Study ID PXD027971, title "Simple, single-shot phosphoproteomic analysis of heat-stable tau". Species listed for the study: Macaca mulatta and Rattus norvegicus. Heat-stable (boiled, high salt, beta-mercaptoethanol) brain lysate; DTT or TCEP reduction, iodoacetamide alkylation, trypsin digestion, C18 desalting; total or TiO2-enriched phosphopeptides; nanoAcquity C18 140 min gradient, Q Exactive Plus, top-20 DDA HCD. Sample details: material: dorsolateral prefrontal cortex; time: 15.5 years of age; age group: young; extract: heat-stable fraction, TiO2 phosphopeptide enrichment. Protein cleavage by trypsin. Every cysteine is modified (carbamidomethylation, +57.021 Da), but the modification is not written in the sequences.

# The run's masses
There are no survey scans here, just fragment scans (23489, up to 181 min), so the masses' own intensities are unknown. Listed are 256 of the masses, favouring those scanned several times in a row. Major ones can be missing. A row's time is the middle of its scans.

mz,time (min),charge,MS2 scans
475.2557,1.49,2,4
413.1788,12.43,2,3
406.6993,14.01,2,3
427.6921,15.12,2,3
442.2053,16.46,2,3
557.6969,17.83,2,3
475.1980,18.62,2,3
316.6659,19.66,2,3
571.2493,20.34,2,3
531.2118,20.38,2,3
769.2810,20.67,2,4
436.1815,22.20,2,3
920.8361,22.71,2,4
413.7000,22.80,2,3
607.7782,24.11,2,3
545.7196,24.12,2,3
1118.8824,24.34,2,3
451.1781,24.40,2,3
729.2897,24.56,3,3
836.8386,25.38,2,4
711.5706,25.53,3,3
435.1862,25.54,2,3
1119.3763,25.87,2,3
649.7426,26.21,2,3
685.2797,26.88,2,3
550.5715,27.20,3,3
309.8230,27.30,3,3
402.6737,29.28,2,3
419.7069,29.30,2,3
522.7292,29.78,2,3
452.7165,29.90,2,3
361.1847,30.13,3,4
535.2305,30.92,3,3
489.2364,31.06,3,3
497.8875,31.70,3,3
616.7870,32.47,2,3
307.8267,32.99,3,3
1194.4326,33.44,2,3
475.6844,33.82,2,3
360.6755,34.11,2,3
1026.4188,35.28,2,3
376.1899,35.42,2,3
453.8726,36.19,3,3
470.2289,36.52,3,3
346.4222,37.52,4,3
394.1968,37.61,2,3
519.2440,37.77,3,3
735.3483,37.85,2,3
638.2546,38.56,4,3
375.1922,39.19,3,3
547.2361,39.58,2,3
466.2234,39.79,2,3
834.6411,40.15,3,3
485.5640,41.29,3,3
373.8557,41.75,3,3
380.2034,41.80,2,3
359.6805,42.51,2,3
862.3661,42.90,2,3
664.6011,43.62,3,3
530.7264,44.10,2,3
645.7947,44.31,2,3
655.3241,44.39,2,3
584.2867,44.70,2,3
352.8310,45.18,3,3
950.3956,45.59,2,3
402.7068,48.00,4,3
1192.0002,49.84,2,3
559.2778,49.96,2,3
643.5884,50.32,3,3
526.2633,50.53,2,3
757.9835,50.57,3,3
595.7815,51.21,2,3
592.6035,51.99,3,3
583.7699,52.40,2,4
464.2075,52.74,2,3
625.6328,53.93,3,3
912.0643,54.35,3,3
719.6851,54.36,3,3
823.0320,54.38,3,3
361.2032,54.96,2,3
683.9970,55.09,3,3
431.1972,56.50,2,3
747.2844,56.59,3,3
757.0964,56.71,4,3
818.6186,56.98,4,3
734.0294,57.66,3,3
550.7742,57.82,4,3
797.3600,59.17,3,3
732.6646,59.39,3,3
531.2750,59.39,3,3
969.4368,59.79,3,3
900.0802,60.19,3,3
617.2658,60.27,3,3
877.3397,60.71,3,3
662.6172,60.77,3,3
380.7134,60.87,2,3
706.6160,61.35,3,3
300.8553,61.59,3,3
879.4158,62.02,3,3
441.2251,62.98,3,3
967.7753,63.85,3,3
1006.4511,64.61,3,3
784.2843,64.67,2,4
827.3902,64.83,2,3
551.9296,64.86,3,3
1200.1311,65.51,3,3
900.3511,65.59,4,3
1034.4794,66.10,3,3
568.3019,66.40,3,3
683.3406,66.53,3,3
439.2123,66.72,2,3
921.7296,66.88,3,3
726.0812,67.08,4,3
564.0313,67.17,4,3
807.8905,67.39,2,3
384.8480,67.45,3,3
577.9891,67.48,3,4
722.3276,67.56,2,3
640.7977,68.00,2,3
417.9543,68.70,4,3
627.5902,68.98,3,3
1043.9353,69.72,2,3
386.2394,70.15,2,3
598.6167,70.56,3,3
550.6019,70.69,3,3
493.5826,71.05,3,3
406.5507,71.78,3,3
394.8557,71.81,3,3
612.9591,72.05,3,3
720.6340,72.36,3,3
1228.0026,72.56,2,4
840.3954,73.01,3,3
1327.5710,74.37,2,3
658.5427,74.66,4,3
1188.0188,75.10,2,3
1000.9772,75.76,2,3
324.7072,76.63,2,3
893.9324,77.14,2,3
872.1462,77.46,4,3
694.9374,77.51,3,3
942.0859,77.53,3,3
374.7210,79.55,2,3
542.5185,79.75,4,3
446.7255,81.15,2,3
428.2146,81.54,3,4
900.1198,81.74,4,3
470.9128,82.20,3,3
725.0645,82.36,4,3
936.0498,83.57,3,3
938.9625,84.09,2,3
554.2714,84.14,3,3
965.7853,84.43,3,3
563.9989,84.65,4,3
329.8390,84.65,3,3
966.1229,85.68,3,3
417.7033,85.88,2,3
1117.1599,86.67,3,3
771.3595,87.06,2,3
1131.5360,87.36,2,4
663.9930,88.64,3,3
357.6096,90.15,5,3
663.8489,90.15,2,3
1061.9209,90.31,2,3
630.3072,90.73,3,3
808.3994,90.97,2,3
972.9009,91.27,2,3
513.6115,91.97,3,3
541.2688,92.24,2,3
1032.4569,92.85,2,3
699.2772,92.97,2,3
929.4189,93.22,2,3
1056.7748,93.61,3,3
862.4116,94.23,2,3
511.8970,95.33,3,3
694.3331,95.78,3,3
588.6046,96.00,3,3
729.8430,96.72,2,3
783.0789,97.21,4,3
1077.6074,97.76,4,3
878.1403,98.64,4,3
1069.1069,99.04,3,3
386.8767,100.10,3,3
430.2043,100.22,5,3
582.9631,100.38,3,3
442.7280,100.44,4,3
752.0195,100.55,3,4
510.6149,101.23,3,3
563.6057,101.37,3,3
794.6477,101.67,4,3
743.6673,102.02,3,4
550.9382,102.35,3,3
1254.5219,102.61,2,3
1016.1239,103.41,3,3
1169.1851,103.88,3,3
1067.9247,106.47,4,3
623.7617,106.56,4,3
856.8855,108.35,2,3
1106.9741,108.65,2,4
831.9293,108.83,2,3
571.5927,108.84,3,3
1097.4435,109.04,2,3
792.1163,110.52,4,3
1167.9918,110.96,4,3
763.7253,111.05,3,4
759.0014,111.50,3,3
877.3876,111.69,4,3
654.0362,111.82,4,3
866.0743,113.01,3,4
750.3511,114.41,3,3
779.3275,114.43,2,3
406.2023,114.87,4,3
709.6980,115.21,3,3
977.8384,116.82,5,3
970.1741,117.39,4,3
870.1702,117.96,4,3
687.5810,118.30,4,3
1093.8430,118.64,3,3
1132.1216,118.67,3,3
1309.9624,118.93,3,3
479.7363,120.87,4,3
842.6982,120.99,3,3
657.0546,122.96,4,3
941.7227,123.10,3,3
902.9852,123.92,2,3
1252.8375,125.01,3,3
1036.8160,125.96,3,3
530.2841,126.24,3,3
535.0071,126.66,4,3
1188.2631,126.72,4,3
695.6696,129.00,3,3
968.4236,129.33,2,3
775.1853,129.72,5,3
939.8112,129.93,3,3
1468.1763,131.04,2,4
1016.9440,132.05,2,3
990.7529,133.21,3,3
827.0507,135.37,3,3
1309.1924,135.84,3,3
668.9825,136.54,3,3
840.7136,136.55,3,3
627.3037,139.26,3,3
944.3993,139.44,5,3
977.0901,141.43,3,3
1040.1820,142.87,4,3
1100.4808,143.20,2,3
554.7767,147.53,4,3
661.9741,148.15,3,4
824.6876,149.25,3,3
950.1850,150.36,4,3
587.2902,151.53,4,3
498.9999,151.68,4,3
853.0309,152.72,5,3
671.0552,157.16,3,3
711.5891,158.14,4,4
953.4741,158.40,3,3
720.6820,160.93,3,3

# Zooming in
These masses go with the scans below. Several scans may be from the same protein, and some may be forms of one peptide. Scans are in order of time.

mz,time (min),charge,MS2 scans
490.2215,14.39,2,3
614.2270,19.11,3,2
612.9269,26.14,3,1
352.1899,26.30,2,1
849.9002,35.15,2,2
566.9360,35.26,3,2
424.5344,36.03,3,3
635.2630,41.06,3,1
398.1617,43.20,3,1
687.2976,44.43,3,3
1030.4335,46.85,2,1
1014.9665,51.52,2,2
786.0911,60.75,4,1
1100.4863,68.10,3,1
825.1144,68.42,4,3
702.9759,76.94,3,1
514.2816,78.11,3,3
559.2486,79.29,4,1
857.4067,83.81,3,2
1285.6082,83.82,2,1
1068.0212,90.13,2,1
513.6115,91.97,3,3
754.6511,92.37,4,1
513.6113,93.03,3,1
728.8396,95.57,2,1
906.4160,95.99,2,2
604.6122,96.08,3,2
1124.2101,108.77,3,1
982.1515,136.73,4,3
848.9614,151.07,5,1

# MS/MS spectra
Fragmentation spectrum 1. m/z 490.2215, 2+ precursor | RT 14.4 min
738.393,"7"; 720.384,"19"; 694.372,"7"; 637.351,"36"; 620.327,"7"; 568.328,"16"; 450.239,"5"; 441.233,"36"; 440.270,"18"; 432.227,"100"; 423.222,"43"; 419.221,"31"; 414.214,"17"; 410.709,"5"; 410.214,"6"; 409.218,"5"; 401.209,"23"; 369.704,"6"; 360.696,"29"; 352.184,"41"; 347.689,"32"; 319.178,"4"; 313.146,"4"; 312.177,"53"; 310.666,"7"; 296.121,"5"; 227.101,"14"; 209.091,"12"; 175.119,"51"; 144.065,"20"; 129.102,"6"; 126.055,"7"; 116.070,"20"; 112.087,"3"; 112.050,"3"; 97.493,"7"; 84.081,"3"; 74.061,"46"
Identified fragments: 175.12 -> y1+, 312.18 -> y2+, 440.27 -> y3+, 568.33 -> y4+, 144.07 -> b1+, 637.35 -> y5-H3PO4+, 319.18 -> y5-H3PO4++, 738.39 -> y6-H3PO4+, 369.70 -> y6-H3PO4++, 227.10 -> b2-H2O+, 116.07 -> a1+, 441.23 -> precursor-H3PO4++, 74.06 -> imm. T, 84.08 -> imm. K-NH3, 112.09 -> imm. R-NH3
Top candidate: [+42.0106]-TTS[+79.9663]QKHR, 0.98

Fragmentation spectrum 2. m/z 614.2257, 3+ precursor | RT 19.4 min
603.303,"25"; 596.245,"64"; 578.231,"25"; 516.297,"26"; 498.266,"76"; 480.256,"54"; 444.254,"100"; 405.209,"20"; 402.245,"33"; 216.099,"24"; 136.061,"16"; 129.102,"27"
Identified fragments: 405.21 -> y5+, 603.30 -> y7+, 578.23 -> y11++, 216.10 -> b2+, 129.10 -> y1-H2O+
Top candidate: SQS[+79.9663]SDTEQQS[+79.9663]PTSGGGK, 0.35; SQSS[+79.9663]DTEQQS[+79.9663]PTSGGGK, 0.25; SQSSDT[+79.9663]EQQS[+79.9663]PTSGGGK, 0.15; other, 0.25
Localization is not certain.

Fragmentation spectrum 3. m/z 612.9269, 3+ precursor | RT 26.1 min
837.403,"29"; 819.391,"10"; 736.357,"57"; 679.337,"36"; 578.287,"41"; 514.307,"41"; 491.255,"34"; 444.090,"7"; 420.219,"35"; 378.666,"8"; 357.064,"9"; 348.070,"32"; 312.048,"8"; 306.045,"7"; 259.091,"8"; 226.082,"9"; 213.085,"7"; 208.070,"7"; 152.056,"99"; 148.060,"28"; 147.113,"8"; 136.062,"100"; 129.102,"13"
Identified fragments: 420.22 -> y4+, 491.26 -> y5+, 578.29 -> y6+, 679.34 -> y7+, 736.36 -> y8+, 837.40 -> y9+, 819.39 -> y9-H2O+
Top candidate: S[+79.9663]RTGSESSQTGTSATSGR, 0.20; SRTGS[+79.9663]ESSQTGTSATSGR, 0.20; SRTGSES[+79.9663]SQTGTSATSGR, 0.20; SRTGSESS[+79.9663]QTGTSATSGR, 0.15; other, 0.25
Localization is not certain.

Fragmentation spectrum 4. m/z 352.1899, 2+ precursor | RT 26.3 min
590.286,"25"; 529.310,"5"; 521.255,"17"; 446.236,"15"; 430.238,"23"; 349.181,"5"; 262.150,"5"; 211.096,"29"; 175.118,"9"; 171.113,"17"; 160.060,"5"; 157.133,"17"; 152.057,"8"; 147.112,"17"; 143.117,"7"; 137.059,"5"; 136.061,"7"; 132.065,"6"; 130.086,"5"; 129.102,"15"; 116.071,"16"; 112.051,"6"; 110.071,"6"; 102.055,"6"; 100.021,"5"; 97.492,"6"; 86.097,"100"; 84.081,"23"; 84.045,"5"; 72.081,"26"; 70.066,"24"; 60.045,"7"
Identified fragments: 175.12 -> y1+, 262.15 -> y2+, 349.18 -> y3+, 446.24 -> y4+, 590.29 -> y6+, 171.11 -> b2+, 143.12 -> a2+, 60.05 -> imm. S, 70.07 -> imm. P, 86.10 -> imm. L/I
Top candidate: IGSPSSR, 0.99

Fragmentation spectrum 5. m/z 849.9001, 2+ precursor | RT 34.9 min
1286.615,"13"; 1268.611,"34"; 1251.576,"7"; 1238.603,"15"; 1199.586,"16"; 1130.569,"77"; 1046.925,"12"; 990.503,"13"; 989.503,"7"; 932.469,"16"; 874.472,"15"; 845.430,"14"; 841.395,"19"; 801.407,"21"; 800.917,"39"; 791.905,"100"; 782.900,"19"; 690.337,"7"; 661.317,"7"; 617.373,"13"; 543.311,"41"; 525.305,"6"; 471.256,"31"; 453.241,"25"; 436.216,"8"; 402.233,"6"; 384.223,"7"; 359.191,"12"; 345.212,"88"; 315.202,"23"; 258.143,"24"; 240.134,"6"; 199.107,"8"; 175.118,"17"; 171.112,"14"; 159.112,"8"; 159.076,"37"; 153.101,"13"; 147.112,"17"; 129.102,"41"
Identified fragments: 147.11 -> y1+, 345.21 -> y3+, 543.31 -> y5+, 845.43 -> y8+, 932.47 -> y9+, 1130.57 -> y11+, 315.20 -> b3+, 402.23 -> b4+, 129.10 -> y1-H2O+, 525.31 -> y5-H2O+, 1199.59 -> y12-H3PO4+, 1286.62 -> y13-H3PO4+, 199.11 -> b2-NH3+, 384.22 -> b4-H2O+, 471.26 -> b5-H3PO4+, 800.92 -> precursor-H3PO4++, 841.40 -> precursor-NH3++
Top candidate: KSVSS[+79.9663]PTSSNTPTPTK, 0.98

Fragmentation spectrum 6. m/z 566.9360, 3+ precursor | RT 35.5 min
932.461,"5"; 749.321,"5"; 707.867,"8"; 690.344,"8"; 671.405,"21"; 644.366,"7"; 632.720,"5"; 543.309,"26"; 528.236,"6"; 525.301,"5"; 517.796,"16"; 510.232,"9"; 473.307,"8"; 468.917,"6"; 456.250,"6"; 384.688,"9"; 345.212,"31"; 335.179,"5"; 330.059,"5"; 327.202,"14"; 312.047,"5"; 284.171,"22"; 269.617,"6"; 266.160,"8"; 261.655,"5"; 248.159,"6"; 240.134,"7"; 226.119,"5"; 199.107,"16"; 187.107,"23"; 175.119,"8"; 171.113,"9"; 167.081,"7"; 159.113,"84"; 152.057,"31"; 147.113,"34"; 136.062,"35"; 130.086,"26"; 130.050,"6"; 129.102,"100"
The same neutral mass as scan 5, at another charge. Shared peaks include scan 5's y1+, y3+, y5+ and y9+.
Identified fragments: 147.11 -> y1+, 248.16 -> y2+, 345.21 -> y3+, 543.31 -> y5+, 644.37 -> y6+, 932.46 -> y9+, 129.10 -> y1-H2O+, 130.09 -> y1-NH3+, 327.20 -> y3-H2O+, 525.30 -> y5-H2O+, 199.11 -> b2-NH3+, 749.32 -> b7-H2O+, 335.18 -> b7-H3PO4++
Top candidate: KSVSS[+79.9663]PTSSNTPTPTK, 0.60; KSVS[+79.9663]SPTSSNTPTPTK, 0.20; KS[+79.9663]VSSPTSSNTPTPTK, 0.05; other, 0.15
Localization is not certain.

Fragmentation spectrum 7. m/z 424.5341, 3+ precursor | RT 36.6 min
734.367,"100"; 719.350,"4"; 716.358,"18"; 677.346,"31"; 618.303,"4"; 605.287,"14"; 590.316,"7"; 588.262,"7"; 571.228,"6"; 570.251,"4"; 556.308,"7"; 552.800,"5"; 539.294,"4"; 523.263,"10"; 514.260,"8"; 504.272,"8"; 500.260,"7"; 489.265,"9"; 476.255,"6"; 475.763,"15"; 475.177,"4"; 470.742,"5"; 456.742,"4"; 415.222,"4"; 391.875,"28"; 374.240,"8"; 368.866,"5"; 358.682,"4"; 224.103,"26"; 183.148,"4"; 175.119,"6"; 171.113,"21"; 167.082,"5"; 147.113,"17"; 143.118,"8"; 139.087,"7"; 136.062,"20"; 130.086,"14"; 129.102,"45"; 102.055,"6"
Identified fragments: 147.11 -> y1+, 556.31 -> y6+, 475.76 -> y9++, 504.27 -> y10++, 552.80 -> y11++, 368.87 -> y11+++, 129.10 -> y1-H2O+, 130.09 -> y1-NH3+, 167.08 -> b2-H3PO4+, 224.10 -> b3-H3PO4+, 470.74 -> b10-H3PO4++, 514.26 -> b11-H3PO4++, 391.88 -> precursor-H3PO4+++
Top candidate: S[+79.9663]PGTHRPPGASK, 0.99

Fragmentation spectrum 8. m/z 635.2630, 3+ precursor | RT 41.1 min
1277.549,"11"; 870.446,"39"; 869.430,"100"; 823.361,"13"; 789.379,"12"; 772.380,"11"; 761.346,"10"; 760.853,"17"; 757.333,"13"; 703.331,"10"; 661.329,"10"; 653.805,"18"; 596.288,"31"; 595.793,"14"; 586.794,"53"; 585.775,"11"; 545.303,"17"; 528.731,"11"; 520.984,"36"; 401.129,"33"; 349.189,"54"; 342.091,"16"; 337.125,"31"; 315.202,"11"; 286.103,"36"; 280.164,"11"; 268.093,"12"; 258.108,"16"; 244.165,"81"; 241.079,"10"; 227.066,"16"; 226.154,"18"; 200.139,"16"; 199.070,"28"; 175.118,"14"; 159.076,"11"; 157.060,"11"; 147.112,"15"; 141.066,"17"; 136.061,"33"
Identified fragments: 147.11 -> y1+, 244.17 -> y2+, 315.20 -> y3+, 772.38 -> y7+, 869.43 -> y8+, 596.29 -> y11++, 653.81 -> y12++, 703.33 -> y13++, 760.85 -> y14++, 226.15 -> y2-H2O+, 157.06 -> b2-H3PO4+, 286.10 -> b3-H3PO4+, 401.13 -> b4-H3PO4+, 258.11 -> int(QE)
Top candidate: SS[+79.9663]EDVDGQHPAQEEAPK, 0.50; S[+79.9663]SEDVDGQHPAQEEAPK, 0.50
Localization is not certain.

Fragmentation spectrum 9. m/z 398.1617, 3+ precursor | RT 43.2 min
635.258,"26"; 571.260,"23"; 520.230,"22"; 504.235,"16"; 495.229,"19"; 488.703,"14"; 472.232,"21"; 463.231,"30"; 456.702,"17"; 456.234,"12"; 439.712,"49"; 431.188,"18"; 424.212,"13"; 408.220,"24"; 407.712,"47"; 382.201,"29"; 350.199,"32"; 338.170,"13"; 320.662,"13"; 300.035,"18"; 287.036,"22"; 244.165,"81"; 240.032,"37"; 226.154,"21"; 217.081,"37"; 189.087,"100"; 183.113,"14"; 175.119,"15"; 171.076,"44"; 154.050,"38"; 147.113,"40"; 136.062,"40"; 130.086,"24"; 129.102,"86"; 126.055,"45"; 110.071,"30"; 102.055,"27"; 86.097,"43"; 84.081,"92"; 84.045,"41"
Identified fragments: 147.11 -> y1+, 244.17 -> y2+, 431.19 -> y6++, 488.70 -> y7++, 217.08 -> b2+, 129.10 -> y1-H2O+, 130.09 -> y1-NH3+, 226.15 -> y2-H2O+, 382.20 -> y6-H3PO4++, 439.71 -> y7-H3PO4++, 456.70 -> y7-CH4SO++, 504.24 -> y8-H3PO4++, 189.09 -> a2+, 84.05 -> imm. E-H2O, 84.08 -> imm. K-NH3, 102.06 -> imm. E
Top candidate: SEDM[+15.9949]RFS[+79.9663]PK, 0.99

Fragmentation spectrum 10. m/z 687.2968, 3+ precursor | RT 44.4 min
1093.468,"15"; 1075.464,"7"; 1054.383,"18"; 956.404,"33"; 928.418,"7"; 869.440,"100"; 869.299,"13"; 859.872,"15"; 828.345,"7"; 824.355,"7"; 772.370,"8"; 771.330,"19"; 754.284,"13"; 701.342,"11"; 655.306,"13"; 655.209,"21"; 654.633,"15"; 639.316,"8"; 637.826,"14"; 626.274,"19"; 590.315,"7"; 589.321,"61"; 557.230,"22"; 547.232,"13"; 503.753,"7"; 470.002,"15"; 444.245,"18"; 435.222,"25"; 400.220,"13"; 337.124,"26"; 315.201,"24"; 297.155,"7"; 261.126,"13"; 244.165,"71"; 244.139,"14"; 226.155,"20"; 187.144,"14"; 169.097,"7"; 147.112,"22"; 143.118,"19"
Identified fragments: 147.11 -> y1+, 244.17 -> y2+, 315.20 -> y3+, 444.25 -> y4+, 701.34 -> y6+, 772.37 -> y7+, 869.44 -> y8+, 435.22 -> y8++, 503.75 -> y9++, 244.14 -> b2+, 655.21 -> b5+, 754.28 -> b6+, 869.30 -> b7+, 1054.38 -> b9+, 226.16 -> y2-H2O+, 557.23 -> b5-H3PO4+, 771.33 -> b7-H3PO4+, 828.35 -> b8-H3PO4+, 956.40 -> b9-H3PO4+, 1093.47 -> b10-H3PO4+, 547.23 -> b10-H3PO4++, 824.36 -> b15-H3PO4++, 859.87 -> b16-H3PO4++, 654.63 -> precursor-H3PO4+++, 169.10 -> int(PA), 297.16 -> int(PAQ), 626.27 -> int(PAQEEA)
Top candidate: RSS[+79.9663]EDVDGQHPAQEEAPK, 0.55; RS[+79.9663]SEDVDGQHPAQEEAPK, 0.45
Localization is not certain.

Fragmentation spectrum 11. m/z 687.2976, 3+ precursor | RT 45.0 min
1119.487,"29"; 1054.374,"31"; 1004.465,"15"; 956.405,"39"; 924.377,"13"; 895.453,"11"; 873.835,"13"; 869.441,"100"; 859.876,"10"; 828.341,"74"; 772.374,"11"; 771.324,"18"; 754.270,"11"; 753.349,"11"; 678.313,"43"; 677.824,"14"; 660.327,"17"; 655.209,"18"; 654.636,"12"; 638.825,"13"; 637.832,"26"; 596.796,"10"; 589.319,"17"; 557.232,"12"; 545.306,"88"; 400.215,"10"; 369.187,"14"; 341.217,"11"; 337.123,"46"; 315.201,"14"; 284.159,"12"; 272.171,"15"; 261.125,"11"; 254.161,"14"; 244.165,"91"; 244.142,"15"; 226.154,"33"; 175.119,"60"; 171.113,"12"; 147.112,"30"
Identified fragments: 147.11 -> y1+, 244.17 -> y2+, 315.20 -> y3+, 772.37 -> y7+, 869.44 -> y8+, 244.14 -> b2+, 655.21 -> b5+, 754.27 -> b6+, 1054.37 -> b9+, 226.15 -> y2-H2O+, 557.23 -> b5-H3PO4+, 771.32 -> b7-H3PO4+, 828.34 -> b8-H3PO4+, 956.41 -> b9-H3PO4+, 859.88 -> b16-H3PO4++, 654.64 -> precursor-H3PO4+++
Top candidate: RSS[+79.9663]EDVDGQHPAQEEAPK, 0.55; RS[+79.9663]SEDVDGQHPAQEEAPK, 0.45
Localization is not certain.

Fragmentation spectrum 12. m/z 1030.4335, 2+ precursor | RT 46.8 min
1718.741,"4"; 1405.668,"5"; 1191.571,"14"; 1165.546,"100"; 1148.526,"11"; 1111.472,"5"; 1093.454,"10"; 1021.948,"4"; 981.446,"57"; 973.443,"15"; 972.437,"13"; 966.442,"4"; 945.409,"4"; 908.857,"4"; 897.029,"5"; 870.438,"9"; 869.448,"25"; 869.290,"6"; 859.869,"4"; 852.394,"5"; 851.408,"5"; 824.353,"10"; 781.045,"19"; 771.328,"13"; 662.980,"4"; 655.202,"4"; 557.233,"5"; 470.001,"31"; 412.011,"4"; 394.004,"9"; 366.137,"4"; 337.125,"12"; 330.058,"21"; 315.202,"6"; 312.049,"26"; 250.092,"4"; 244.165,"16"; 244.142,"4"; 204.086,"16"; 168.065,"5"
Identified fragments: 244.17 -> y2+, 315.20 -> y3+, 1191.57 -> y11+, 1405.67 -> y13+, 655.20 -> b5+, 908.86 -> b16++, 557.23 -> b5-H3PO4+, 771.33 -> b7-H3PO4+, 1093.45 -> b10-H3PO4+, 824.35 -> b15-H3PO4++, 1718.74 -> b16-H3PO4+, 859.87 -> b16-H3PO4++, 981.45 -> precursor-H3PO4++
Top candidate: RS[+79.9663]SEDVDGQHPAQEEAPK, 0.90

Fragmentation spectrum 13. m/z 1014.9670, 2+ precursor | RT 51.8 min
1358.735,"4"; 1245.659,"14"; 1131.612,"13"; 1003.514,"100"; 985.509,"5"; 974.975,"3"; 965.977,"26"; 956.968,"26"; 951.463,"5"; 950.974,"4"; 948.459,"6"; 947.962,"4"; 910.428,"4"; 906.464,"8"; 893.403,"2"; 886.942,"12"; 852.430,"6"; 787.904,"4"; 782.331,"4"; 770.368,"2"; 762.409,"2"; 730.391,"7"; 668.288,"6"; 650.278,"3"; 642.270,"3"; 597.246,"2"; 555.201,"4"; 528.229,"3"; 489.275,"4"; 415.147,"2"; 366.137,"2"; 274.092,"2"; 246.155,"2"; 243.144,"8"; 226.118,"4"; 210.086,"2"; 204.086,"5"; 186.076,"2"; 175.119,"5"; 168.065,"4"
Identified fragments: 175.12 -> y1+, 246.16 -> y2+, 489.28 -> y5+, 762.41 -> y8+, 906.46 -> y10+, 1003.51 -> y11+, 1131.61 -> y12+, 1245.66 -> y13+, 1358.74 -> y14+, 730.39 -> y15++, 787.90 -> y16++, 852.43 -> y17++, 985.51 -> y11-H2O+, 886.94 -> y18-H3PO4++, 965.98 -> precursor-H3PO4++, 243.14 -> int(NK)
Top candidate: ASS[+79.9663]EDTLNKPGSTTASGVAR, 0.90; AS[+79.9663]SEDTLNKPGSTTASGVAR, 0.10
Localization is not certain.

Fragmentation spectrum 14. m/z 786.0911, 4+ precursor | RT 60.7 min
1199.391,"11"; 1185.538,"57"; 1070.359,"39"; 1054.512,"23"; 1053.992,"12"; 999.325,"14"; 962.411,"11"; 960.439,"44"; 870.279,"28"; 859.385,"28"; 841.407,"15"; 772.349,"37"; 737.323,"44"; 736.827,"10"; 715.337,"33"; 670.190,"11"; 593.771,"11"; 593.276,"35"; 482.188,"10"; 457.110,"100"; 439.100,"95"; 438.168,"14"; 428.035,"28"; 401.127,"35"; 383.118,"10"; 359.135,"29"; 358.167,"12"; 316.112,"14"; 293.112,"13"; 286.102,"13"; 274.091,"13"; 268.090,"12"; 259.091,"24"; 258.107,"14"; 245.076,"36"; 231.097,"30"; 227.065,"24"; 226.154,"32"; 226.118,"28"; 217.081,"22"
Identified fragments: 715.34 -> y6+, 358.17 -> y6++, 772.35 -> y7+, 859.39 -> y8+, 960.44 -> y9+, 1185.54 -> y11+, 593.28 -> y11++, 841.41 -> y16++, 1053.99 -> y20++, 286.10 -> b3-H3PO4+, 401.13 -> b4-H3PO4+, 438.17 -> int(DGQH)
Top candidate: SS[+79.9663]EDVDGQHPAQEEAPKAPQTSGPEAENR, 0.50; S[+79.9663]SEDVDGQHPAQEEAPKAPQTSGPEAENR, 0.40
Localization is not certain.

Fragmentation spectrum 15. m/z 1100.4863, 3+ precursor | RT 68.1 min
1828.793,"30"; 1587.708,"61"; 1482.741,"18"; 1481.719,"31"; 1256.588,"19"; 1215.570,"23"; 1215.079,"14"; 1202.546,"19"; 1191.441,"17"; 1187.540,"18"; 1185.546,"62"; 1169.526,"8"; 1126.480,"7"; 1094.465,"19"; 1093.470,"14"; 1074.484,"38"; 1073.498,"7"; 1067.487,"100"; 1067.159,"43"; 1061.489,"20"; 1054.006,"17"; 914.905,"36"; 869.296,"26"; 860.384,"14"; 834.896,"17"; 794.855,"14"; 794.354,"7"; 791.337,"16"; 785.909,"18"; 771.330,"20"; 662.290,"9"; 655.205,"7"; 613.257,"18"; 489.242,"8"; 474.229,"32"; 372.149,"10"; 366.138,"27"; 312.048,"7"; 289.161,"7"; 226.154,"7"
Identified fragments: 289.16 -> y2+, 489.24 -> y4+, 1185.55 -> y11+, 1256.59 -> y12+, 1481.72 -> y14+, 1054.01 -> y20++, 1215.08 -> y23++, 655.21 -> b5+, 869.30 -> b7+, 1191.44 -> b10+, 1169.53 -> b21++, 771.33 -> b7-H3PO4+, 1093.47 -> b10-H3PO4+, 1067.16 -> precursor-H3PO4+++, 1067.49 -> precursor-H3PO4+++ 13C, 1094.47 -> b10-H3PO4+ 13C, 1215.57 -> y23++ 13C
Top candidate: RSS[+79.9663]EDVDGQHPAQEEAPKAPQTSGPEAENR as its M+2 isotope, 0.45; RS[+79.9663]SEDVDGQHPAQEEAPKAPQTSGPEAENR as its M+2 isotope, 0.45
Localization is not certain.

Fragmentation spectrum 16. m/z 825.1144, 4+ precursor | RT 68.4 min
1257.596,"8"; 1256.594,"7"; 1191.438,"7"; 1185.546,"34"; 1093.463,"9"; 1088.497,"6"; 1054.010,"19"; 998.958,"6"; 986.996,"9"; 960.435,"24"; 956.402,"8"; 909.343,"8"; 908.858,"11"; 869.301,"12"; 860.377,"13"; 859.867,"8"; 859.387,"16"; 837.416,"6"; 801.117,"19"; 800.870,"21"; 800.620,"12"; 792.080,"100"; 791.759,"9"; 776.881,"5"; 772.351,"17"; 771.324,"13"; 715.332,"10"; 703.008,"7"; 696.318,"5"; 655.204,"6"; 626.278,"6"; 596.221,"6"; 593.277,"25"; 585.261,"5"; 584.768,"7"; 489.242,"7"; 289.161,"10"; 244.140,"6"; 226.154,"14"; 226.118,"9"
Identified fragments: 289.16 -> y2+, 489.24 -> y4+, 715.33 -> y6+, 772.35 -> y7+, 859.39 -> y8+, 960.44 -> y9+, 1088.50 -> y10+, 1185.55 -> y11+, 593.28 -> y11++, 1256.59 -> y12+, 776.88 -> y15++, 1054.01 -> y20++, 703.01 -> y20+++, 244.14 -> b2+, 655.20 -> b5+, 869.30 -> b7+, 1191.44 -> b10+, 596.22 -> b10++, 908.86 -> b16++, 584.77 -> y11-NH3++, 771.32 -> b7-H3PO4+, 956.40 -> b9-H3PO4+, 1093.46 -> b10-H3PO4+, 859.87 -> b16-H3PO4++, 800.62 -> precursor-H3PO4++++, 226.12 -> int(PQ), 226.15 -> int(PK), 626.28 -> int(PAQEEA), 800.87 -> precursor-H3PO4++++ 13C, 801.12 -> precursor-H3PO4++++ 13C2, 860.38 -> b16-H3PO4++ 13C, 1257.60 -> y12+ 13C
Top candidate: RSS[+79.9663]EDVDGQHPAQEEAPKAPQTSGPEAENR, 0.75; RS[+79.9663]SEDVDGQHPAQEEAPKAPQTSGPEAENR, 0.20
Localization is not certain.

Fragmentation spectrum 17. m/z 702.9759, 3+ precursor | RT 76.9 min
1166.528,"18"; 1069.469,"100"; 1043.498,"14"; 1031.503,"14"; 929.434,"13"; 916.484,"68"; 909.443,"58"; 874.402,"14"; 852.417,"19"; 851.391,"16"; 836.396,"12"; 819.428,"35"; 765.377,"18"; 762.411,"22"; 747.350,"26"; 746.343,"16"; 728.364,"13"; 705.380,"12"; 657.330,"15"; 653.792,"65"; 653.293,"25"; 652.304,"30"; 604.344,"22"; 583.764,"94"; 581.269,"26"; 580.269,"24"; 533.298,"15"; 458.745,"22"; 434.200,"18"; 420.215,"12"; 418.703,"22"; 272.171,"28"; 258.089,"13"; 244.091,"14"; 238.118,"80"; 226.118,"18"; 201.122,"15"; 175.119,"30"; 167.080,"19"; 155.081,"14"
Identified fragments: 175.12 -> y1+, 420.22 -> y4+, 533.30 -> y5+, 604.34 -> y6+, 705.38 -> y7+, 762.41 -> y8+, 819.43 -> y9+, 916.48 -> y10+, 458.75 -> y10++, 1031.50 -> y11+, 580.27 -> int(PPAAQD)
Top candidate: EMSPS[+79.9663]PPAAQDPGGTALSSAR, 0.55; EMS[+79.9663]PSPPAAQDPGGTALSSAR, 0.35
Localization is not certain.

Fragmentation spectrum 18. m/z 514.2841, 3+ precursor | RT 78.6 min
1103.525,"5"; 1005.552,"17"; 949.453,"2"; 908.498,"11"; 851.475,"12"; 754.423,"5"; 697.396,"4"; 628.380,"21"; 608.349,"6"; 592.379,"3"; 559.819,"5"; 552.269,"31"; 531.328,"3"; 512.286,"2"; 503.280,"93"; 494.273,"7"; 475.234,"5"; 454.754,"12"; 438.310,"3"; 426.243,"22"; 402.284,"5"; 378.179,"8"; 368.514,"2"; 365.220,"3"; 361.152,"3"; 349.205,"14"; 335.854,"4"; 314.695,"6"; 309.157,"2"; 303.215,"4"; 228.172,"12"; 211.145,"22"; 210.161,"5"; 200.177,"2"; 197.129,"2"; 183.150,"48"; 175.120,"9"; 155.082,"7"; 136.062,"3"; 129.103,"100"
Identified fragments: nothing assigned
Top candidate: no confident match

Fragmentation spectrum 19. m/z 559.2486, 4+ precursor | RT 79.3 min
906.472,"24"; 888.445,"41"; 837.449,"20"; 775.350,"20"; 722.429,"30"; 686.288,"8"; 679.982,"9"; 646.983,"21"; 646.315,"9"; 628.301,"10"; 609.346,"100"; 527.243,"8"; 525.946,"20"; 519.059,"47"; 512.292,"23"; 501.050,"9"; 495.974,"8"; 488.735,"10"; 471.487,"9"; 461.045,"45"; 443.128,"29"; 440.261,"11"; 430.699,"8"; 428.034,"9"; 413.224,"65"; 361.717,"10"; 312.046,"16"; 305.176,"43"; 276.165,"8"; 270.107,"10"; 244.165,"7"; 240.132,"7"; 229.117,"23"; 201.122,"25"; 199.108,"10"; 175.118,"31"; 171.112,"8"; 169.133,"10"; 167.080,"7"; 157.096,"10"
Identified fragments: 175.12 -> y1+, 276.17 -> y2+, 413.22 -> y3+, 512.29 -> y4+, 609.35 -> y5+, 305.18 -> y5++, 722.43 -> y6+, 361.72 -> y6++, 837.45 -> y7+, 157.10 -> b2+, 906.47 -> y8-H3PO4+, 201.12 -> int(DL-CO), 229.12 -> int(DL), 270.11 -> int(PGD)
Top candidate: VGPGDDRHS[+79.9663]TKS[+79.9663]DLPVHTR, 0.60; VGPGDDRHST[+79.9663]KS[+79.9663]DLPVHTR, 0.25; VGPGDDRHS[+79.9663]T[+79.9663]KSDLPVHTR, 0.10
Localization is not certain.

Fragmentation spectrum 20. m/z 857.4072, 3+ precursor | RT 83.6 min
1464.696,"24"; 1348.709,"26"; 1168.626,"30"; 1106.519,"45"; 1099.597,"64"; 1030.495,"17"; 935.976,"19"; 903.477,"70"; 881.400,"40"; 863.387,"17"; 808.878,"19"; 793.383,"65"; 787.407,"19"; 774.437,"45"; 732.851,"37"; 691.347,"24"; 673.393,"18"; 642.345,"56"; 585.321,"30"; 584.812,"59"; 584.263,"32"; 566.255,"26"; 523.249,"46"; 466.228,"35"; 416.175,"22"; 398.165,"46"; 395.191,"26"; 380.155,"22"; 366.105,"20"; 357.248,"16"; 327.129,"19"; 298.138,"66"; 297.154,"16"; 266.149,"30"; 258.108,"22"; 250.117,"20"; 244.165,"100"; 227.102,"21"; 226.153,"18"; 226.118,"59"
Identified fragments: 244.17 -> y2+, 357.25 -> y3+, 673.39 -> y6+, 774.44 -> y7+, 903.48 -> y8+, 1099.60 -> y10+, 1464.70 -> y13+, 732.85 -> y13++, 258.11 -> b3+, 416.18 -> b5+, 584.26 -> b7+, 881.40 -> b10+, 1106.52 -> b12+, 226.15 -> y2-H2O+, 1168.63 -> y11-H3PO4+, 584.81 -> y11-H3PO4++, 398.17 -> b5-H2O+, 566.26 -> b7-H2O+, 863.39 -> b10-H2O+, 226.12 -> int(PQ), 227.10 -> int(PE), 266.15 -> int(PAP), 297.15 -> int(APQ), 298.14 -> int(APE), 366.11 -> int(PTS[+79.9663]), 395.19 -> int(PAPE), 466.23 -> int(PAPEA), 523.25 -> int(PEAPQ)
Top candidate: EGAASPAPEAPQPTS[+79.9663]PVETSTQLPK, 0.98

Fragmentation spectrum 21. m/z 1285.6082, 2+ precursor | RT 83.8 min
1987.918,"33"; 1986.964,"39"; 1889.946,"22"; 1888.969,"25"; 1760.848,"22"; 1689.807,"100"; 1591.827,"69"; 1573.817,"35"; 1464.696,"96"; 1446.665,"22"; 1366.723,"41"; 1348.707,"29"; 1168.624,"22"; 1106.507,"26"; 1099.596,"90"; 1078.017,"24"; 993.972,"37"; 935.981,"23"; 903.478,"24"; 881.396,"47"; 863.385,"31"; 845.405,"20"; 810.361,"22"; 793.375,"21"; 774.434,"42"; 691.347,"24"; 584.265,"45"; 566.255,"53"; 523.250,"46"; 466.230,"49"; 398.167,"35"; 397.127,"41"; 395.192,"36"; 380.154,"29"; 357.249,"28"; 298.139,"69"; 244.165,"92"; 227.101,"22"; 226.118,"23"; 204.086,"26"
The same neutral mass as scan 20, at another charge and at about the same time. The peaks in common include that scan's b10+, b12+, y2+, y3+, y7+, y8+, y10+ and y13+.
Identified fragments: 244.17 -> y2+, 357.25 -> y3+, 774.43 -> y7+, 903.48 -> y8+, 1099.60 -> y10+, 1464.70 -> y13+, 1689.81 -> y15+, 845.41 -> y15++, 1760.85 -> y16+, 993.97 -> y18++, 1078.02 -> y20++, 584.27 -> b7+, 810.36 -> b9+, 881.40 -> b10+, 1106.51 -> b12+, 1168.62 -> y11-H3PO4+, 1366.72 -> y13-H3PO4+, 1591.83 -> y15-H3PO4+, 1888.97 -> y18-H3PO4+, 398.17 -> b5-H2O+, 566.26 -> b7-H2O+, 863.39 -> b10-H2O+, 1987.92 -> b21-H3PO4+, 226.12 -> int(PQ), 227.10 -> int(PE), 298.14 -> int(APE), 395.19 -> int(PAPE), 466.23 -> int(PAPEA), 523.25 -> int(PEAPQ)
Top candidate: EGAASPAPEAPQPTS[+79.9663]PVETSTQLPK, 0.95

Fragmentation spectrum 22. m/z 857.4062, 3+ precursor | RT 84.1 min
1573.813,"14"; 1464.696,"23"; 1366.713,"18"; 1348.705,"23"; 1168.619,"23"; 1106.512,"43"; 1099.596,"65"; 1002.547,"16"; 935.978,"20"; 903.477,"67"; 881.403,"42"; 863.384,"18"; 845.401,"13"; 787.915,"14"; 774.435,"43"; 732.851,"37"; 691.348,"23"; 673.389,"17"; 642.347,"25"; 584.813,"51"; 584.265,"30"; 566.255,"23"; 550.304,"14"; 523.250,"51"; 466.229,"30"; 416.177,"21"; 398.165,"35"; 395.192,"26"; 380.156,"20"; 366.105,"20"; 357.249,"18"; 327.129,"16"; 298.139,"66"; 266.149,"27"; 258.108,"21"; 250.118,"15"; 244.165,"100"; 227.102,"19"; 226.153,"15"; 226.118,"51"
Same precursor as scan 20. Recurring here: scan 20's y2+, y3+, y6+, y7+, y8+, y10+, y13+ and y13++.
Identified fragments: 244.17 -> y2+, 357.25 -> y3+, 673.39 -> y6+, 774.44 -> y7+, 903.48 -> y8+, 1002.55 -> y9+, 1099.60 -> y10+, 550.30 -> y10++, 1464.70 -> y13+, 732.85 -> y13++, 845.40 -> y15++, 258.11 -> b3+, 416.18 -> b5+, 584.27 -> b7+, 881.40 -> b10+, 1106.51 -> b12+, 226.15 -> y2-H2O+, 1168.62 -> y11-H3PO4+, 584.81 -> y11-H3PO4++, 1366.71 -> y13-H3PO4+, 398.17 -> b5-H2O+, 566.26 -> b7-H2O+, 863.38 -> b10-H2O+, 226.12 -> int(PQ), 227.10 -> int(PE), 266.15 -> int(PAP), 298.14 -> int(APE), 366.11 -> int(PTS[+79.9663]), 395.19 -> int(PAPE), 466.23 -> int(PAPEA), 523.25 -> int(PEAPQ)
Top candidate: EGAASPAPEAPQPTS[+79.9663]PVETSTQLPK, 0.98

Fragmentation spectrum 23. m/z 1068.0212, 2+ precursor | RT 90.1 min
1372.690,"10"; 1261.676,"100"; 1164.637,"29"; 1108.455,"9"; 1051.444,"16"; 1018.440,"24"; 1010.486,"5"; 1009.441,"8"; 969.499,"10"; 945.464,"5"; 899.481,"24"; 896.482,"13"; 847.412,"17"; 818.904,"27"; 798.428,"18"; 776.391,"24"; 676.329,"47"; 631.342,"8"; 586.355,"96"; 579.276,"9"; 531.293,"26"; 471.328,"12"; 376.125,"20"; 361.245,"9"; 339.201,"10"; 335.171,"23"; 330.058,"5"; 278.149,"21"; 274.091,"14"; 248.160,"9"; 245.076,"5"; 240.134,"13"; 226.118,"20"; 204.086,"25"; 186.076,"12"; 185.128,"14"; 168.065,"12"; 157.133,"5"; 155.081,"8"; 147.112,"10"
Identified fragments: 147.11 -> y1+, 248.16 -> y2+, 361.25 -> y3+, 586.36 -> y5+, 899.48 -> y8+, 1261.68 -> y12+, 631.34 -> y12++, 818.90 -> y15++, 847.41 -> y16++, 945.46 -> y18++, 798.43 -> y16-H3PO4++, 896.48 -> y18-H3PO4++, 776.39 -> b9-H3PO4+, 155.08 -> int(GP), 226.12 -> int(PQ), 339.20 -> int(PQL), 376.13 -> int(PPT[+79.9663]), 579.28 -> int(PPAPTD)
Top candidate: GTSPVGPPT[+79.9663]PPPAPTDPQLTK, 0.99

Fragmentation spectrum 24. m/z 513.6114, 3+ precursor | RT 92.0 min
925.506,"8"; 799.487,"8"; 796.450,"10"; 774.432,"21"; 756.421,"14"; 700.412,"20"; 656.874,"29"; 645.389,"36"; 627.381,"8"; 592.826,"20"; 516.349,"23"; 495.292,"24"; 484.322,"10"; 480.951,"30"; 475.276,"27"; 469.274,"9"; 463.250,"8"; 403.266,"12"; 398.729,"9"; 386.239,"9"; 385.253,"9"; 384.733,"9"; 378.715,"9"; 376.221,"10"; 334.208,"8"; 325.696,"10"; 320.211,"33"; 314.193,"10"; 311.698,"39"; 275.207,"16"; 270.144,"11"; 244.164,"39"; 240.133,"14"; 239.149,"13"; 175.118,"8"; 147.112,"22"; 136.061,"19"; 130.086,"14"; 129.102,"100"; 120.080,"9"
Identified fragments: 147.11 -> y1+, 275.21 -> y2+, 403.27 -> y3+, 516.35 -> y4+, 645.39 -> y5+, 129.10 -> y1-H2O+, 130.09 -> y1-NH3+, 385.25 -> y3-H2O+, 386.24 -> y3-NH3+, 627.38 -> y5-H2O+, 314.19 -> y5-H2O++
Top candidate: ELKDLLT[+79.9663]ELQKK as its M+1 isotope, 0.90

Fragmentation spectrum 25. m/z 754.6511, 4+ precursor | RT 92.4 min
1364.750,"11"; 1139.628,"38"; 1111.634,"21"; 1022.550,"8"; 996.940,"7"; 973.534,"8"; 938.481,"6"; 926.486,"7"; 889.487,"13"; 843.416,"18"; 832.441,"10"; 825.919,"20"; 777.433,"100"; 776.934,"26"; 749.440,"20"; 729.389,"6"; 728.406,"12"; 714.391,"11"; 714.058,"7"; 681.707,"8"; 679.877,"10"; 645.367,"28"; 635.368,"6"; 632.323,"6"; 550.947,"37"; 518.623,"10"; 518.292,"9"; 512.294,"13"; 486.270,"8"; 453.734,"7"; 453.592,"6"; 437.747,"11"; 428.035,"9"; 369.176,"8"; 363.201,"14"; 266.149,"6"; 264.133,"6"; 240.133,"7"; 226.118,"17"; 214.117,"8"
Identified fragments: 645.37 -> y12++, 825.92 -> y15++, 550.95 -> y15+++, 938.48 -> y17++, 214.12 -> b3+, 512.29 -> b6+, 777.43 -> b9+, 437.75 -> b10++, 486.27 -> b11++, 1139.63 -> b13+, 1364.75 -> b15+, 679.88 -> y13-H3PO4++, 728.41 -> y14-H3PO4++, 776.93 -> y15-H3PO4++, 889.49 -> y17-H3PO4++, 973.53 -> y19-H3PO4++, 749.44 -> a9+, 1111.63 -> a13+, 226.12 -> int(PQ), 266.15 -> int(PPA), 363.20 -> int(PPAP)
Top candidate: AAAAARPPAPPPAPQPPS[+79.9663]PTPSPPRPTLAR as its M+1 isotope, 0.85; other, 0.15

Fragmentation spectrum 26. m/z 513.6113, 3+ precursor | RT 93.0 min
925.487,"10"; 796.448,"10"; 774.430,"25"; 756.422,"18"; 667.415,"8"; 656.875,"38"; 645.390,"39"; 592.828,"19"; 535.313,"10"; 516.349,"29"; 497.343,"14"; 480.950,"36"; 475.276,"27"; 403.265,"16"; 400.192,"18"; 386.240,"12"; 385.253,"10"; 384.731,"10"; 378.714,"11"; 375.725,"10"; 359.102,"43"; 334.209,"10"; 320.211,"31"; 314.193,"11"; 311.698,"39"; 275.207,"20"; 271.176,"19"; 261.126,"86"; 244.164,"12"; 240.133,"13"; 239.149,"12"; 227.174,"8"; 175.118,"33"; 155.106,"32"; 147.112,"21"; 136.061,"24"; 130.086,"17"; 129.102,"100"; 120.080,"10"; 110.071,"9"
Identified fragments: 147.11 -> y1+, 275.21 -> y2+, 403.27 -> y3+, 516.35 -> y4+, 645.39 -> y5+, 129.10 -> y1-H2O+, 130.09 -> y1-NH3+, 385.25 -> y3-H2O+, 386.24 -> y3-NH3+, 314.19 -> y5-H2O++, 535.31 -> y9-H3PO4++
Top candidate: ELKDLLT[+79.9663]ELQKK as its M+1 isotope, 0.98

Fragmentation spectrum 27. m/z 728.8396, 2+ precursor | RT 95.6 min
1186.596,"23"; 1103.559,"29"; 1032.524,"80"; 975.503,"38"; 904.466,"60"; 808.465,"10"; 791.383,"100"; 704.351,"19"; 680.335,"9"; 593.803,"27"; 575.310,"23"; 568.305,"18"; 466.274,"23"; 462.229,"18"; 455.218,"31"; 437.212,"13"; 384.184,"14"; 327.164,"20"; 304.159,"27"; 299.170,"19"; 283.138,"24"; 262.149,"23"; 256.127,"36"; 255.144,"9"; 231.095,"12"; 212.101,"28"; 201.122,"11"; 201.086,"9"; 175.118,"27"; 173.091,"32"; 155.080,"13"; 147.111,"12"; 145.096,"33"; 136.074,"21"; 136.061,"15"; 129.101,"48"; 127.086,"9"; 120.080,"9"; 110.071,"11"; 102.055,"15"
Identified fragments: 175.12 -> y1+, 262.15 -> y2+, 462.23 -> y4+, 575.31 -> y5+, 704.35 -> y6+, 791.38 -> y7+, 904.47 -> y8+, 975.50 -> y9+, 1032.52 -> y10+, 1103.56 -> y11+, 173.09 -> b2+, 1186.60 -> y12-H3PO4+, 593.80 -> y12-H3PO4++, 155.08 -> b2-H2O+, 256.13 -> b3-H3PO4+, 327.16 -> b4-H3PO4+, 384.18 -> b5-H3PO4+, 455.22 -> b6-H3PO4+, 568.31 -> b7-H3PO4+, 145.10 -> a2+, 201.09 -> int(AE), 201.12 -> int(IS), 102.06 -> imm. E
Top candidate: TAT[+79.9663]AGAISELAESR, 0.99

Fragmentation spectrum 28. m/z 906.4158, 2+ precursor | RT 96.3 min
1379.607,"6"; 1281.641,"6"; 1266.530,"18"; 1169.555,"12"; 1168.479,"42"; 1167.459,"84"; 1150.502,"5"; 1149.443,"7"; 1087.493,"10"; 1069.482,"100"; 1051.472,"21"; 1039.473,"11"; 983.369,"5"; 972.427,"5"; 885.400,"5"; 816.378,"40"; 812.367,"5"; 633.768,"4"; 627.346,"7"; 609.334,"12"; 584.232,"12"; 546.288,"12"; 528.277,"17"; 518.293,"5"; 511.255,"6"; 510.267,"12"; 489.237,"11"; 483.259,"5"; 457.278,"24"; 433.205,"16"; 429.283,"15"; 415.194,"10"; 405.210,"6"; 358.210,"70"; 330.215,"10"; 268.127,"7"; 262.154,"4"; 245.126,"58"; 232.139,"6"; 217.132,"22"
Identified fragments: 232.14 -> y2+, 489.24 -> y4+, 816.38 -> y7+, 983.37 -> y8+, 1167.46 -> y10+, 584.23 -> y10++, 1266.53 -> y11+, 633.77 -> y11++, 1379.61 -> y12+, 812.37 -> y14++, 433.21 -> b4+, 546.29 -> b5+, 885.40 -> y8-H3PO4+, 972.43 -> y9-H3PO4+, 1069.48 -> y10-H3PO4+, 1149.44 -> y10-H2O+, 1281.64 -> y12-H3PO4+, 268.13 -> b3-H2O+, 415.19 -> b4-H2O+, 528.28 -> b5-H2O+, 627.35 -> b6-H2O+, 405.21 -> a4+, 518.29 -> a5+, 217.13 -> int(PF-CO), 245.13 -> int(PF), 358.21 -> int(PFI), 457.28 -> int(PFIV)
Top candidate: STPFIVPSS[+79.9663]PTEQEGR, 0.98

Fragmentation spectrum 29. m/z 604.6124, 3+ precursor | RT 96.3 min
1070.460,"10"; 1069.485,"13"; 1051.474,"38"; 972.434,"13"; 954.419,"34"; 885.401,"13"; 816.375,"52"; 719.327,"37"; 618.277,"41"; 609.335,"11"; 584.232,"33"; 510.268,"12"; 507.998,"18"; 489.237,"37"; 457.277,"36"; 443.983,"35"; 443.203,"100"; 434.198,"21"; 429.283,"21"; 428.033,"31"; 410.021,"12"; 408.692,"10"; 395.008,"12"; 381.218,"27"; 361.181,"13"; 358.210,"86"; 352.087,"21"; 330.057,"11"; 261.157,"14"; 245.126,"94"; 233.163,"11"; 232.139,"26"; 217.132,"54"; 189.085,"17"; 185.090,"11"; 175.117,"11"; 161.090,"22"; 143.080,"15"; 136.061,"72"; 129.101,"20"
The same neutral mass as scan 28, at another charge and at about the same time. Recurring here: that scan's y2+, y4+, y7+ and y10++.
Identified fragments: 175.12 -> y1+, 232.14 -> y2+, 361.18 -> y3+, 489.24 -> y4+, 618.28 -> y5+, 719.33 -> y6+, 816.38 -> y7+, 408.69 -> y7++, 584.23 -> y10++, 189.09 -> b2+, 885.40 -> y8-H3PO4+, 443.20 -> y8-H3PO4++, 972.43 -> y9-H3PO4+, 1069.49 -> y10-H3PO4+, 161.09 -> a2+, 185.09 -> int(PS), 217.13 -> int(PF-CO), 233.16 -> int(FI-CO), 245.13 -> int(PF), 261.16 -> int(FI), 352.09 -> int(PSS[+79.9663]), 358.21 -> int(PFI), 457.28 -> int(PFIV)
Top candidate: STPFIVPSS[+79.9663]PTEQEGR, 0.98

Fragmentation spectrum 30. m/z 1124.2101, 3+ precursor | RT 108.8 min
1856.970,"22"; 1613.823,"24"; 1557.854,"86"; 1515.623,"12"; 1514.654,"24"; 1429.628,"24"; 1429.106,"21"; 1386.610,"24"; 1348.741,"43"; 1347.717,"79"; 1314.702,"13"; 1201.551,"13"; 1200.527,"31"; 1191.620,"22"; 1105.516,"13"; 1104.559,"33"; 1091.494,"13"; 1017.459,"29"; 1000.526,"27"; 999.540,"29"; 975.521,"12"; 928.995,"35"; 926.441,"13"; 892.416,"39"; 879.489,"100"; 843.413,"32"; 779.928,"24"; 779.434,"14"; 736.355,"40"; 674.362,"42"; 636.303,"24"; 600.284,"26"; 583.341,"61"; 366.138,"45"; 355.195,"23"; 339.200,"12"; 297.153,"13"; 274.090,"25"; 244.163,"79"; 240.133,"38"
Identified fragments: 244.16 -> y2+, 583.34 -> y5+, 879.49 -> y8+, 1347.72 -> y12+, 674.36 -> y12++, 1557.85 -> y14+, 779.43 -> y14++, 1856.97 -> y17+, 929.00 -> y17++, 736.36 -> b8+, 1200.53 -> b12+, 1386.61 -> b14+, 1514.65 -> b15+, 355.20 -> y3-H2O+, 892.42 -> b10-H3PO4+, 297.15 -> int(AQP), 339.20 -> int(LPQ), 779.93 -> y14++ 13C
Top candidate: TPGPPSAQSS[+79.9663]PIDAQPAMPLPQKDPAQPLEPK, 0.60; TPGPPSAQS[+79.9663]SPIDAQPAMPLPQKDPAQPLEPK, 0.15; T[+79.9663]PGPPSAQSSPIDAQPAMPLPQKDPAQPLEPK, 0.10; other, 0.15
Localization is not certain.

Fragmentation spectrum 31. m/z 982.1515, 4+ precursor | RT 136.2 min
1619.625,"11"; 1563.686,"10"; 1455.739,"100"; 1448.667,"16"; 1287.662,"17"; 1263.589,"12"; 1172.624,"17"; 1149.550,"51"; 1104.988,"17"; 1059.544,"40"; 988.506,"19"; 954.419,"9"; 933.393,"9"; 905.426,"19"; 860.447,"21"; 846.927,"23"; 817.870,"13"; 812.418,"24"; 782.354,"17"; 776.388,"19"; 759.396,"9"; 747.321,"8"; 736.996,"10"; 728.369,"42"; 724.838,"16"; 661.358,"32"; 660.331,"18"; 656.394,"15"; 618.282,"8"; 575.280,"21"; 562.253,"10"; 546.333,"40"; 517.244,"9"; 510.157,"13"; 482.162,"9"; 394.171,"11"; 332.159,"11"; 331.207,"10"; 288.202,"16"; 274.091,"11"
Identified fragments: nothing assigned
Top candidate: unidentified

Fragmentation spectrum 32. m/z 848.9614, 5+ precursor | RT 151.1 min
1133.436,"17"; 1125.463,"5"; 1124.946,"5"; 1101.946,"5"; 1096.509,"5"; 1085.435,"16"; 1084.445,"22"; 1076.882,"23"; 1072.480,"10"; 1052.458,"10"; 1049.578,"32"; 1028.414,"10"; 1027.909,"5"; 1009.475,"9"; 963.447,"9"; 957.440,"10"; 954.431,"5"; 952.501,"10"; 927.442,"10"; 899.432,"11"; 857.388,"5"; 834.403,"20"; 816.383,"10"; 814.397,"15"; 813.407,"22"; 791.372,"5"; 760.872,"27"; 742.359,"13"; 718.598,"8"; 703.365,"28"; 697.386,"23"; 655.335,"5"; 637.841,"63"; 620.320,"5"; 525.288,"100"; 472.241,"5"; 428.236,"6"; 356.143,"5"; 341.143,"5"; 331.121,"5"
Identified fragments: 428.24 -> y7++, 952.50 -> y8+, 1049.58 -> y9+, 525.29 -> y9++, 637.84 -> y11++, 703.37 -> y12++, 760.87 -> y13++, 834.40 -> y14++, 963.45 -> y16++, 331.12 -> b4+, 655.34 -> b7+, 742.36 -> b8+, 813.41 -> b9+, 957.44 -> b11+, 1072.48 -> b12+, 954.43 -> y16-H2O++
Top candidate: GSGEKPVSASGDDTES[+79.9663]LHS[+79.9663]QGEEEFDMPQPPHGHVLHR, 0.35; GSGEKPVSASGDDT[+79.9663]ESLHS[+79.9663]QGEEEFDMPQPPHGHVLHR, 0.20; GSGEKPVSASGDDT[+79.9663]ES[+79.9663]LHSQGEEEFDMPQPPHGHVLHR, 0.20; other, 0.25
Localization is not certain.

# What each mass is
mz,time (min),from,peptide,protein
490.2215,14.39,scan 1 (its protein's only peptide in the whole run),[+42.0106]-TTS[+79.9663]QKHR,BANF1 (rests on one peptide)
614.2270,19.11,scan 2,SQS[+79.9663]SDTEQQS[+79.9663]PTSGGGK (only a guess),"EIF4B, if the peptide is right"
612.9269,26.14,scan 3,S[+79.9663]RTGSESSQTGTSATSGR (only a guess),"EIF4B, if the peptide is right"
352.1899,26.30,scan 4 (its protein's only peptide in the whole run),IGSPSSR,ACYP2 (rests on one peptide)
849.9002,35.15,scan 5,KSVSS[+79.9663]PTSSNTPTPTK,SPECC1
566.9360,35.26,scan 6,KSVSS[+79.9663]PTSSNTPTPTK (site uncertain),SPECC1
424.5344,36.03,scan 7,S[+79.9663]PGTHRPPGASK,CCDC9
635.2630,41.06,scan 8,SS[+79.9663]EDVDGQHPAQEEAPK (site uncertain),RCSD1
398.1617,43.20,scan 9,SEDM[+15.9949]RFS[+79.9663]PK,TP53BP1
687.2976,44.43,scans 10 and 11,RSS[+79.9663]EDVDGQHPAQEEAPK (site uncertain),RCSD1
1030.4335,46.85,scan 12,RS[+79.9663]SEDVDGQHPAQEEAPK,RCSD1
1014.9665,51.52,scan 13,ASS[+79.9663]EDTLNKPGSTTASGVAR (site uncertain),SPECC1
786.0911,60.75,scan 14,SS[+79.9663]EDVDGQHPAQEEAPKAPQTSGPEAENR (site uncertain),RCSD1
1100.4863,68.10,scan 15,RSS[+79.9663]EDVDGQHPAQEEAPKAPQTSGPEAENR as its M+2 isotope (site uncertain),RCSD1
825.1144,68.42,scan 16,RSS[+79.9663]EDVDGQHPAQEEAPKAPQTSGPEAENR (site uncertain),RCSD1
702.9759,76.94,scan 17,EMSPS[+79.9663]PPAAQDPGGTALSSAR (site uncertain),CEP170B
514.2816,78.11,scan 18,not assigned,-
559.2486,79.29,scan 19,VGPGDDRHS[+79.9663]TKS[+79.9663]DLPVHTR (site uncertain),CEP170B
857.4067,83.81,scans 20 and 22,EGAASPAPEAPQPTS[+79.9663]PVETSTQLPK,CCDC9
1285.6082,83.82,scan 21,EGAASPAPEAPQPTS[+79.9663]PVETSTQLPK,CCDC9
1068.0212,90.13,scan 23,GTSPVGPPT[+79.9663]PPPAPTDPQLTK,CEP170B
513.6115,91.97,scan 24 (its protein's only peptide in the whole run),ELKDLLT[+79.9663]ELQKK as its M+1 isotope,KTN1 (rests on one peptide)
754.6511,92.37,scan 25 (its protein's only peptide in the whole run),AAAAARPPAPPPAPQPPS[+79.9663]PTPSPPRPTLAR as its M+1 isotope,AKT1S1 (rests on one peptide)
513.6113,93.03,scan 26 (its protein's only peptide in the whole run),ELKDLLT[+79.9663]ELQKK as its M+1 isotope,KTN1 (rests on one peptide)
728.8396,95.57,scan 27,TAT[+79.9663]AGAISELAESR,SPECC1
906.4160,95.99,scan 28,STPFIVPSS[+79.9663]PTEQEGR,TP53BP1
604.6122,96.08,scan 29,STPFIVPSS[+79.9663]PTEQEGR,TP53BP1
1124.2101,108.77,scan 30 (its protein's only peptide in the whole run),TPGPPSAQSS[+79.9663]PIDAQPAMPLPQKDPAQPLEPK (site uncertain),SYNJ1 (rests on one peptide)
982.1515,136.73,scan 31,not assigned,-
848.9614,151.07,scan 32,GSGEKPVSASGDDTES[+79.9663]LHS[+79.9663]QGEEEFDMPQPPHGHVLHR (only a guess),"TP53BP1, if the peptide is right"

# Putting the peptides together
- Scans 5, 6, 13 and 27: 3 peptides of Sperm antigen with calponin homology and coiled-coil domains 1 (SPECC1, F6YFS0). These scans cover residues 53-72, 76-89 and 130-145 of its 1068 residues.
- Scans 7, 20, 21 and 22: 2 peptides of Coiled-coil domain containing 9 (CCDC9, A0A5F7ZUE4). These scans cover residues 80-91 and 372-396 of its 585 residues.
- Scans 8, 10, 11, 12, 14, 15 and 16: 4 peptides of RCSD domain containing 1 (RCSD1, F7E4L3). These scans cover residues 265-294 of its 475 residues.
- Scans 9, 28 and 29: 2 peptides of TP53-binding protein 1 (TP53BP1, H9EW55). These scans cover residues 264-272 and 377-392 of its 1977 residues. Scan 32 may belong here too.
- Scans 17, 19 and 23: 3 peptides of Centrosomal protein 170B (CEP170B, A0A5F8ASP4). These scans cover residues 329-347, 534-554 and 1036-1056 of its 1641 residues.